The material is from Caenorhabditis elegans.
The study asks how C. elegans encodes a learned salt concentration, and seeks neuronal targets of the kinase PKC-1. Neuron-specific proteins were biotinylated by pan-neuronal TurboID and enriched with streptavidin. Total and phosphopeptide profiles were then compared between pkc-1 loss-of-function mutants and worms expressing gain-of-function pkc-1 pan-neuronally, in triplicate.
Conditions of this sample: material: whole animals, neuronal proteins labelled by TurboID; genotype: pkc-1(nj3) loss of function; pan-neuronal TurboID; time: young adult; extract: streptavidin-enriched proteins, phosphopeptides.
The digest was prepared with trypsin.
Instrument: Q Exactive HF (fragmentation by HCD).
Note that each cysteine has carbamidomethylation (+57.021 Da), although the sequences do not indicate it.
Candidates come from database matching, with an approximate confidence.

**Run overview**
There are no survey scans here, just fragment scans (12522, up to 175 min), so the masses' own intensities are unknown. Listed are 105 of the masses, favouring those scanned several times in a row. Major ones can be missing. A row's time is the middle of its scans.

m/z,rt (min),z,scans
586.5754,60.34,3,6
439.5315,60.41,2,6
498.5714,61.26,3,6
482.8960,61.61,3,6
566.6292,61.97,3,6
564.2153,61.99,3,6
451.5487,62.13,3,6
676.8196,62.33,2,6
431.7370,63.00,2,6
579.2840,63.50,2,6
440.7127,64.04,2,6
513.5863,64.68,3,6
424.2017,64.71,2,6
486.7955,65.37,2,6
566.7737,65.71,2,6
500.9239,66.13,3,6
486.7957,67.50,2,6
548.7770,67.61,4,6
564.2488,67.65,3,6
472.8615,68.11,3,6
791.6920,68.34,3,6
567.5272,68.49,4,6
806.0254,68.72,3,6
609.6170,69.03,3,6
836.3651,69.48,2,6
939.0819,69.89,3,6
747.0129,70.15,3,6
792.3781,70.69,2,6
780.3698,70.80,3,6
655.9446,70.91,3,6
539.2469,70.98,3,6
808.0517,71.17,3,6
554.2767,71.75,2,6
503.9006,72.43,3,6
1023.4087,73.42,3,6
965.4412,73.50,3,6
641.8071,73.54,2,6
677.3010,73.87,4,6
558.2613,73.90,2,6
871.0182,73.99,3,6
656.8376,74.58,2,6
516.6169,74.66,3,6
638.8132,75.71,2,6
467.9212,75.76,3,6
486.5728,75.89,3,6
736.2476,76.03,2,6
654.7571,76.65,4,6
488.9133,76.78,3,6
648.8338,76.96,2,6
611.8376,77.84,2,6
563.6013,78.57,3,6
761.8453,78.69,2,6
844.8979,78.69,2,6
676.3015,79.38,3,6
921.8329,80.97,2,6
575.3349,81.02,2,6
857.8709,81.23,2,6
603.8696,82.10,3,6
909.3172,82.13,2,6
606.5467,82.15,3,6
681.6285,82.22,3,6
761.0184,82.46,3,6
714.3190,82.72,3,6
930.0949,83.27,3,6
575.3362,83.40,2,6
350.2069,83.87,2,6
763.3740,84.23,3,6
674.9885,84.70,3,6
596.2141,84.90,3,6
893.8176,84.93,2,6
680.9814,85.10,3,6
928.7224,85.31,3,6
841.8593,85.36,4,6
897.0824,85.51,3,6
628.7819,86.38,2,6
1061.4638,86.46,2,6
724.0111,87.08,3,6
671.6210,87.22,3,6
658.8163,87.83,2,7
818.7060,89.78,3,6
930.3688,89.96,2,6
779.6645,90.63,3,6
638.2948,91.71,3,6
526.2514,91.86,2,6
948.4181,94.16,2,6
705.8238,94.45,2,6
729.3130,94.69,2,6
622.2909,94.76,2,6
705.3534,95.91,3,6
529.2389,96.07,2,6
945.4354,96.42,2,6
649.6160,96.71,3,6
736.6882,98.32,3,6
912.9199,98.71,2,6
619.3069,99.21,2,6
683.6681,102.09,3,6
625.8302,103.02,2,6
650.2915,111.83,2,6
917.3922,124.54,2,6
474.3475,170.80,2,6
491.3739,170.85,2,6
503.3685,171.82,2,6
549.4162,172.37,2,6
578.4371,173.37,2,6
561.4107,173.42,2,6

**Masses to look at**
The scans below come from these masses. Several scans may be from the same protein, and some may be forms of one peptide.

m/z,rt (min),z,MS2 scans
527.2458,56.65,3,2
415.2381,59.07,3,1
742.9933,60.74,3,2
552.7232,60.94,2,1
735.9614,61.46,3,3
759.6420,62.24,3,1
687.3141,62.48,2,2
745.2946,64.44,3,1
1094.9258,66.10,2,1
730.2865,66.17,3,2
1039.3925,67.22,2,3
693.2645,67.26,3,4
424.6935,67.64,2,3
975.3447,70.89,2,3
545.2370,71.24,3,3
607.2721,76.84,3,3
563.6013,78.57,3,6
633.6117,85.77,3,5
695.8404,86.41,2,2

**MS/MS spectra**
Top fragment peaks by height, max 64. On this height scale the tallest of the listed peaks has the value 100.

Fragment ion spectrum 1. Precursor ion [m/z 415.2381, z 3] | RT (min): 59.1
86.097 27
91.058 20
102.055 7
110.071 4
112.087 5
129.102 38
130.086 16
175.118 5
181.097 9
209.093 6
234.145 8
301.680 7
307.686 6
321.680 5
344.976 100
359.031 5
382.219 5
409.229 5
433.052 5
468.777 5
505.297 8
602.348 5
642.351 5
Fragment annotation: y1-H2O 129.102, immonium L/I 86.097, y1-NH3 130.086, y5 505.297, y2 234.145, immonium E 102.055, y6^2 301.680, b5 642.351, y6 602.348, b5^2 321.680, parent-H2O^3 409.229, immonium R-NH3 112.087
Shortlist:
#1 RKLDEPTVASK | 90%
Protein: Nucleolin homolog 1 (nucl-1, O45181)

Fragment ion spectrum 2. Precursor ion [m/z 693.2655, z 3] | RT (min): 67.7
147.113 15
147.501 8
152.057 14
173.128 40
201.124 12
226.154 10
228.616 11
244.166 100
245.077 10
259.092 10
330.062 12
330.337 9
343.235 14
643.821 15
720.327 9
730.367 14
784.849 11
Fragment annotation: y2 244.166, y1 147.113, y6 730.367, y3 343.235, y2-H2O 226.154, int(DE) 245.077, int(EE) 259.092
Shortlist:
#1 KQYDS(ph)DGDDDEEEEVPK | 65%
#2 KQY(ph)DSDGDDDEEEEVPK | 25%
Protein: Nucleolin homolog 1 (nucl-1, O45181)

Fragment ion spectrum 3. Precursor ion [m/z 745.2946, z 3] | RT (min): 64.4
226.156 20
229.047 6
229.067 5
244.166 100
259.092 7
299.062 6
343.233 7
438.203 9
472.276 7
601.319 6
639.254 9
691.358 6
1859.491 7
Fragment annotation: y2 244.166, y2-H2O 226.156, b11-H3PO4^2 639.254, b7-H3PO4^2 438.203, int(EE) 259.092, y3 343.233, y4 472.276, y5 601.319, b5 691.358
Shortlist:
#1 RKQYDS(ph)DGDDDEEEEVPK | 90%
Protein: Nucleolin homolog 1 (nucl-1, O45181)

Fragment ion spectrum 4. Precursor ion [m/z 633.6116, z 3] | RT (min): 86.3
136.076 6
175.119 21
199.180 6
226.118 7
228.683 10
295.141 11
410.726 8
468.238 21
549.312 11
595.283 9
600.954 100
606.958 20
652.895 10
Fragment annotation: parent-H3PO4^3 600.954, y1 175.119, y7^2 468.238, y4 549.312, y6^2 410.726, immonium Y 136.076
Shortlist:
#1 RYS(ph)NSFEDRDFVQR | 35%
#2 RYSNS(ph)FEDRDFVQR | 35%
#3 RY(ph)SNSFEDRDFVQR | 15%
Protein: Serine-rich adhesin for platelets (CELE_H11E01.3, A0A5E4LZG5)

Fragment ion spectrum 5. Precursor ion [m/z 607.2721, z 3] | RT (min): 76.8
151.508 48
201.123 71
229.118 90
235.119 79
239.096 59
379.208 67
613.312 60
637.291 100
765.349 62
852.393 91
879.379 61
Fragment annotation: y5 637.291, y7 852.393, b2 229.118, int(PH) 235.119, a2 201.123, y3 379.208, y6 765.349, b8-H2O 879.379
Shortlist:
#1 EVVPHS(ph)PAASQEEFGR | 90%
Protein: Serine-rich adhesin for platelets (CELE_H11E01.3, A0A5E4LZG5)

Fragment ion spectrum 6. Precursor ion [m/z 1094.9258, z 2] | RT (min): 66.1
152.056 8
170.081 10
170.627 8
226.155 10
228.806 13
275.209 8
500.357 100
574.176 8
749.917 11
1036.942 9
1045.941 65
Fragment annotation: y4 500.357, parent-H3PO4^2 1045.941, int(PK) 226.155, b5-H3PO4 574.176, y2 275.209
Shortlist:
#1 (pyro)-QYDS(ph)DGDDDEEEEVPKKK | 55%
#2 (pyro)-QY(ph)DSDGDDDEEEEVPKKK | 5%
Protein: Nucleolin homolog 1 (nucl-1, O45181), if the peptide is right

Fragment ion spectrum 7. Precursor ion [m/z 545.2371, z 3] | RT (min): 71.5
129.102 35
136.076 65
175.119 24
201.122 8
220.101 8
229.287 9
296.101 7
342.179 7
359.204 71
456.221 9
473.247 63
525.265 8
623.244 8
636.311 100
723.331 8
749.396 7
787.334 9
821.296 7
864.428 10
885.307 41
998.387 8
Fragment annotation: y5 636.311, y3 359.204, immonium Y 136.076, y4 473.247, b7 885.307, y1 175.119, y7 864.428, b7-H3PO4 787.334, y4-NH3 456.221, b8 998.387, b5 623.244, b5-H3PO4 525.265, y6 749.396, y3-NH3 342.179, b2 296.101
Shortlist:
#1 KS(ph)PTEM(ox)DLYNPSR | 95%
#2 KSPT(ph)EM(ox)DLYNPSR | 5%
Protein: Serine-rich adhesin for platelets (CELE_H11E01.3, A0A5E4LZG5)

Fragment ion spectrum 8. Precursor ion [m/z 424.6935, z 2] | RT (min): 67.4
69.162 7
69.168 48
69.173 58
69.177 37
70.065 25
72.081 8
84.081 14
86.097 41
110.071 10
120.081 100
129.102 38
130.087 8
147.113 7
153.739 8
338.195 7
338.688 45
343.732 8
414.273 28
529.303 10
Fragment annotation: -
Shortlist: no confident match

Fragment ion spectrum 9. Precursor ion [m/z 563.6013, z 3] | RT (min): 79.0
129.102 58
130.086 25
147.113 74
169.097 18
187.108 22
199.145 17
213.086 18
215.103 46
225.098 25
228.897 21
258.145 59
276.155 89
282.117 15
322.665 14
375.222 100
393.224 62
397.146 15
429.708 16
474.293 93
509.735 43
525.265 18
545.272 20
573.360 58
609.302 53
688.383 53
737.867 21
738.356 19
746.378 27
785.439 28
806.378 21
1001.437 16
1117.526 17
Fragment annotation: y3 375.222, y4 474.293, y2 276.155, y1 147.113, y7^2 393.224, y2-H2O 258.145, y5 573.360, y1-H2O 129.102, y6 688.383, b6 609.302, b2 215.103, b10-H3PO4^2 509.735, y7 785.439, y14-H3PO4^2 746.378, int(SH) 225.098, y1-NH3 130.086, a2 187.108, b8-H3PO4 806.378, int(PD) 213.086, int(VV) 199.145, b11-H3PO4 1117.526, int(DSHG) 397.146
Shortlist:
#1 VDSHGLQS(ph)PDVVVEK | 98%
Protein: FHA domain-containing protein (edc-4, A0A8S4QCB9)

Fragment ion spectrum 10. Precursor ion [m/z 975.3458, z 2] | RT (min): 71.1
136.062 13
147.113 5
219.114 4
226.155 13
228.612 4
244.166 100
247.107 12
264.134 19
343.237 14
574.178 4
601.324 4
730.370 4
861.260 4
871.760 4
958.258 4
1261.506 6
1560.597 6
Relative to scan 3, this peptide measures about 284.18 Da lighter. The peaks in common include that scan's y2, y3 and y5.
Fragment annotation: y2 244.166, a2 264.134, y3 343.237, y2-H2O 226.155, y11 1261.506, y14-H3PO4 1560.597, y1 147.113, b8-H2O 958.258, y5 601.324, y6 730.370
Shortlist:
#1 QYDS(ph)DGDDDEEEEVPK | 75%
#2 QY(ph)DSDGDDDEEEEVPK | 10%
Protein: Nucleolin homolog 1 (nucl-1, O45181)

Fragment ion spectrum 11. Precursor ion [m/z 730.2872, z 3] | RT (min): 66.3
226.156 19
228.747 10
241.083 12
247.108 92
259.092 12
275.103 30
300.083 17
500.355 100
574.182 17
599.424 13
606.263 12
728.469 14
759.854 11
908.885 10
Fragment annotation: y4 500.355, a2 247.108, b2 275.103, int(PK) 226.156, b5-H3PO4 574.182, y6 728.469, y5 599.424, int(EE-H2O) 241.083, int(EE) 259.092, y16-H3PO4^2 908.885
Shortlist:
#1 (pyro)-QYDS(ph)DGDDDEEEEVPKKK | 90%
Protein: Nucleolin homolog 1 (nucl-1, O45181)

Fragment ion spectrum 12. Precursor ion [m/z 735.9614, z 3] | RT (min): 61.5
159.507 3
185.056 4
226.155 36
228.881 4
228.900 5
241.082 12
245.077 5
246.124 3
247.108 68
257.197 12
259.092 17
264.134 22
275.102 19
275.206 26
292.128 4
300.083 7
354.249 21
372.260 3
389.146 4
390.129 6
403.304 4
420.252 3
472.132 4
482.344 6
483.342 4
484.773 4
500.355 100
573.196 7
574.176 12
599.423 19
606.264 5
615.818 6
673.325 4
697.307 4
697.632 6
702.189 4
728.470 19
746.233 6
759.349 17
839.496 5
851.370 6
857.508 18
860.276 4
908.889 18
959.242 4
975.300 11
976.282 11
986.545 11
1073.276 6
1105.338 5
Compared with scan 11, this peptide measures about 17.02 Da heavier. Shared peaks include scan 11's y4, y5 and y6. Moved by the same mass: that scan's b2 to 292.128.
Fragment annotation: y4 500.355, int(PK) 226.155, y2 275.206, a2 264.134, int(PKK) 354.249, b2-NH3 275.102, y6 728.470, y5 599.423, y16-H3PO4^2 908.889, y7 857.508, y13^2 759.349, int(EE) 259.092, y2-H2O 257.197, int(EE-H2O) 241.082, y8 986.545, y15-H3PO4^2 851.370, b3-NH3 390.129, b9-H2O 1073.276, y10^2 615.818, y4-H2O 482.344, y7-H2O 839.496, int(DE) 245.077, y3 403.304, b2 292.128, b8-NH3 959.242, y8-H2O^2 484.773, b3-H2O 389.146, y11^2 673.325, y7-H2O^2 420.252
Shortlist:
#1 QYDS(ph)DGDDDEEEEVPKKK | 99%
Protein: Nucleolin homolog 1 (nucl-1, O45181)

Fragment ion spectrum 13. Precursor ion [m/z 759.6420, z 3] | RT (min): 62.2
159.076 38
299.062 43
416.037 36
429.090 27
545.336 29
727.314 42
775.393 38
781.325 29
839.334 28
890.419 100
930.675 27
Fragment annotation: y7 890.419, y6 775.393, b2 159.076, y14-H3PO4^2 781.325, y4 545.336
Shortlist:
#1 SASEKDVS(ph)DSDDADDDERLK | 45%
#2 SASEKDVSDS(ph)DDADDDERLK | 30%
#3 SAS(ph)EKDVSDSDDADDDERLK | 10%
Protein: Mitotic checkpoint serine/threonine-protein kinase bub-1 (bub-1, Q21776)

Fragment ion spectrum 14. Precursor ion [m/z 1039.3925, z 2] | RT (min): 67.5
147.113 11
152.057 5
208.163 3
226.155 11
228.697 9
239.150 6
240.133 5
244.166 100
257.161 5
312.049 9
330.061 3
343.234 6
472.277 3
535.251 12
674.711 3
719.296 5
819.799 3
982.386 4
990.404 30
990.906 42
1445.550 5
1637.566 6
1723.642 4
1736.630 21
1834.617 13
Against scan 3, the neutral mass is about 156.09 Da lighter. Recurring here: that scan's y2, y3 and y4.
Fragment annotation: y2 244.166, parent-H3PO4^2+i 990.906, parent-H3PO4^2 990.404, b15-H3PO4 1736.630, b15 1834.617, b4 535.251, y2-H2O 226.155, y1 147.113, b2-H2O 239.150, y3 343.234, b14-H3PO4 1637.566, b2-NH3 240.133, y13-H3PO4 1445.550, b2 257.161, b6-H3PO4 719.296, y15-H3PO4 1723.642, b11^2 674.711, y4 472.277
Shortlist:
#1 KQYDS(ph)DGDDDEEEEVPK | 99%
Protein: Nucleolin homolog 1 (nucl-1, O45181)

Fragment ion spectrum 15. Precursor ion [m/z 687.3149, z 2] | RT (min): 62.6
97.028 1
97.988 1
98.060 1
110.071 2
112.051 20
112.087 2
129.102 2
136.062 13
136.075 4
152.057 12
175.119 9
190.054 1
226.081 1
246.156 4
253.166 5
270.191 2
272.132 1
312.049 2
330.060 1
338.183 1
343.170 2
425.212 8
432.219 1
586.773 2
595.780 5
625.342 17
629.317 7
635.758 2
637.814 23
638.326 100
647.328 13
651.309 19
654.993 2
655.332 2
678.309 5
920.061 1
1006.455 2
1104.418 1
Fragment annotation: parent-H3PO4^2 638.326, y5 651.309, b6-H3PO4 625.342, y1 175.119, y3 425.212, parent-H2O^2 678.309, b2-NH3 253.166, immonium Y 136.075, b2 270.191, immonium R-NH3 112.087, y9-H3PO4 1006.455, y9 1104.418, y2 338.183
Shortlist:
#1 IRTGQS(ph)PESYR | 95%
#2 IRT(ph)GQSPESYR | 5%
Protein: Serine-rich adhesin for platelets (CELE_H11E01.3, A0A5E4LZG5)

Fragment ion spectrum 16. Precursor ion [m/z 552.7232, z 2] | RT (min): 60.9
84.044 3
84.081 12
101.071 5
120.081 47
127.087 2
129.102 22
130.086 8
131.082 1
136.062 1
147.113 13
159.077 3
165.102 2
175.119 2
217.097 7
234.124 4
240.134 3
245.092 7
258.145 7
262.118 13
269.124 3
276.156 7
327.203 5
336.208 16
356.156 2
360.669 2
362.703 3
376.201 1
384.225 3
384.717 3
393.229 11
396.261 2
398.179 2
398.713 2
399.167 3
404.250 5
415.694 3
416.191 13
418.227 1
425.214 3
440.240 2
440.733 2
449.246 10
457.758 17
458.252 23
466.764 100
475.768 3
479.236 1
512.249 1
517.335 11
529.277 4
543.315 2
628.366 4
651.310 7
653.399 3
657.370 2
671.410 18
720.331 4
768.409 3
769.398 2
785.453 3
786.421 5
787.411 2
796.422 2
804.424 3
Against scan 15, this peptide measures about 269.18 Da lighter. Shared peaks include scan 15's y1, y3 and y5.
Fragment annotation: y5 651.310, immonium Q 101.071, y6-H3PO4 720.331, immonium E-H2O 84.044, b2 159.077, y3 425.214, b3-H2O 269.124, y1 175.119, b4-H3PO4 356.156, y6-H3PO4^2 360.669, a2 131.082
Shortlist:
#1 TGQS(ph)PESYR | 90%
Protein: Serine-rich adhesin for platelets (CELE_H11E01.3, A0A5E4LZG5)

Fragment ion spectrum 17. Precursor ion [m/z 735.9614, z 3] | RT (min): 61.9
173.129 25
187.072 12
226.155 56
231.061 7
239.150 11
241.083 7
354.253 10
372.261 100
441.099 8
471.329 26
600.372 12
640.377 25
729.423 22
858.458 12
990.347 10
Compared with scan 14, the neutral mass is about 128.09 Da heavier. Shifted by that mass: scan 14's y2 to 372.261 (y3 here), y3 to 471.329 (y4 here), y4 to 600.372 (y5 here).
Fragment annotation: y3 372.261, int(PK) 226.155, y4 471.329, y5 600.372, y7 858.458, b2-H2O 239.150, y3-H2O 354.253, int(DD) 231.061
Shortlist:
#1 KQYDS(ph)DGDDDEEEEVPKK | 70%
#2 KQY(ph)DSDGDDDEEEEVPKK | 20%
Protein: Nucleolin homolog 1 (nucl-1, O45181)

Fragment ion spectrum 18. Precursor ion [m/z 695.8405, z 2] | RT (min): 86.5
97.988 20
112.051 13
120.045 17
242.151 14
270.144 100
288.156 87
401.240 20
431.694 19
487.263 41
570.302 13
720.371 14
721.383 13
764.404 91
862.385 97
Fragment annotation: b3-H2O 270.144, y7 862.385, y7-H3PO4 764.404, b3 288.156, y4 487.263, b4 401.240, y7^2 431.694, int(LQ) 242.151, y5-H3PO4 570.302
Shortlist:
#1 SSLLQPPT(ph)PSQR | 90%
Protein: FHA domain-containing protein (edc-4, A0A8S4QCB9)

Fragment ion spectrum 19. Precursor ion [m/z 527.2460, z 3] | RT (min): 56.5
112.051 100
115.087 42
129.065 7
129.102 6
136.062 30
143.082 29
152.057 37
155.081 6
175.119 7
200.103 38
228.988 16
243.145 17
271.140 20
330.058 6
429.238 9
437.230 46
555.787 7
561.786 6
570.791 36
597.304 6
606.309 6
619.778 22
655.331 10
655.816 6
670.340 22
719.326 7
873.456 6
Fragment annotation: y8^2 437.230, a2 115.087, b3 200.103, y11-H3PO4^2 570.791, b2 143.082, y14-H3PO4^2 670.340, y11^2 619.778, b4 271.140, a4 243.145, y1 175.119, y14^2 719.326, int(AG) 129.065, y8 873.456, y12-H3PO4^2 606.309
Shortlist:
#1 AAGAAPST(ph)PRTEGASR | 65%
#2 AAGAAPS(ph)TPRTEGASR | 25%
Protein: SWI/SNF Subunit INI1 DNA binding domain-containing protein (snfc-5, Q21831)

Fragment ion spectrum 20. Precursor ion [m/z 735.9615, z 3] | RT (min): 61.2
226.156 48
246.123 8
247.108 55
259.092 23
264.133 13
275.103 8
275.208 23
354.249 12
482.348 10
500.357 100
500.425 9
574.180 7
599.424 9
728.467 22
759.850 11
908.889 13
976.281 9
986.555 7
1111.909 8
The same precursor as scan 12 and at about the same time. Recurring here: that scan's y2, y4, y5, y6 and y8.
Fragment annotation: y4 500.357, int(PK) 226.156, int(EE) 259.092, y2 275.208, y6 728.467, a2 264.133, y16-H3PO4^2 908.889, int(PKK) 354.249, y4-H2O 482.348, y5 599.424, b2-NH3 275.103, y8 986.555
Shortlist:
#1 QYDS(ph)DGDDDEEEEVPKKK | 90%
Protein: Nucleolin homolog 1 (nucl-1, O45181)

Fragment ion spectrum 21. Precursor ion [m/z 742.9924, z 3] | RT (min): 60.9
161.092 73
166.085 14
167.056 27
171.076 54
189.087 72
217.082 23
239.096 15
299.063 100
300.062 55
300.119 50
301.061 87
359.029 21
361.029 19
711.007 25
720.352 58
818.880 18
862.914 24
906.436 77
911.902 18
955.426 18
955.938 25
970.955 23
Fragment annotation: y16-H3PO4^2 906.436, a2 161.092, b2 189.087, y12-H3PO4^2 720.352, b2-H2O 171.076, b3-H2O 300.119, y15-H3PO4^2 862.914, y17-H3PO4^2 970.955, int(SE) 217.082, y15^2 911.902, y16^2 955.426, y13^2 818.880
Shortlist:
#1 TSESGEVTEEDRPPS(ph)RNTR | 50%
#2 TSESGEVTEEDRPPSRNT(ph)R | 25%
#3 TSESGEVT(ph)EEDRPPSRNTR | 15%
Protein: Protein mel-28 (mel-28, Q18508)

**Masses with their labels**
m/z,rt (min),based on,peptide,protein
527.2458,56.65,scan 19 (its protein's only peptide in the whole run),AAGAAPST(ph)PRTEGASR (site uncertain),snfc-5 (rests on one peptide)
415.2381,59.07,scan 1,RKLDEPTVASK,nucl-1
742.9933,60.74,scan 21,TSESGEVTEEDRPPS(ph)RNTR (site uncertain),mel-28
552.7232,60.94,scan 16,TGQS(ph)PESYR,Serine-rich adhesin for platelets (A0A5E4LZG5)
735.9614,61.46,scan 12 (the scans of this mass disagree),QYDS(ph)DGDDDEEEEVPKKK,nucl-1
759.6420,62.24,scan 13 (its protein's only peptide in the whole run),SASEKDVS(ph)DSDDADDDERLK (site uncertain),bub-1 (rests on one peptide)
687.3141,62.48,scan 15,IRTGQS(ph)PESYR (site uncertain),Serine-rich adhesin for platelets (A0A5E4LZG5)
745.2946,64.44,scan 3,RKQYDS(ph)DGDDDEEEEVPK,nucl-1
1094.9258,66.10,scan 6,(pyro)-QYDS(ph)DGDDDEEEEVPKKK (uncertain),"nucl-1, if the peptide is right"
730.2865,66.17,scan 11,(pyro)-QYDS(ph)DGDDDEEEEVPKKK,nucl-1
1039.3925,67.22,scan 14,KQYDS(ph)DGDDDEEEEVPK,nucl-1
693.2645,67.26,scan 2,KQYDS(ph)DGDDDEEEEVPK (site uncertain),nucl-1
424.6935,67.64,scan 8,unassigned,-
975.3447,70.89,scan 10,QYDS(ph)DGDDDEEEEVPK (site uncertain),nucl-1
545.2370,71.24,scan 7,KS(ph)PTEM(ox)DLYNPSR (site uncertain),Serine-rich adhesin for platelets (A0A5E4LZG5)
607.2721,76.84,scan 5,EVVPHS(ph)PAASQEEFGR,Serine-rich adhesin for platelets (A0A5E4LZG5)
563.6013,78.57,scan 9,VDSHGLQS(ph)PDVVVEK,edc-4
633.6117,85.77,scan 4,RYS(ph)NSFEDRDFVQR (site uncertain),Serine-rich adhesin for platelets (A0A5E4LZG5)
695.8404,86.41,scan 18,SSLLQPPT(ph)PSQR,edc-4

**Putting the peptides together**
- Scans 1, 2, 3, 10, 11, 12, 14, 17 and 20: 6 peptides of Nucleolin homolog 1 (nucl-1, O45181). These scans cover residues 191-210 and 520-530 of its 798 residues. Scan 6 may belong here too.
- Scans 4, 5, 7, 15 and 16: 5 peptides of Serine-rich adhesin for platelets (CELE_H11E01.3, A0A5E4LZG5). These scans cover residues 88-98, 122-135, 793-808 and 1209-1221 of its 1518 residues.
- Scans 9 and 18: 2 peptides of FHA domain-containing protein (edc-4, A0A8S4QCB9). These scans cover residues 2-16 and 818-829 of its 845 residues.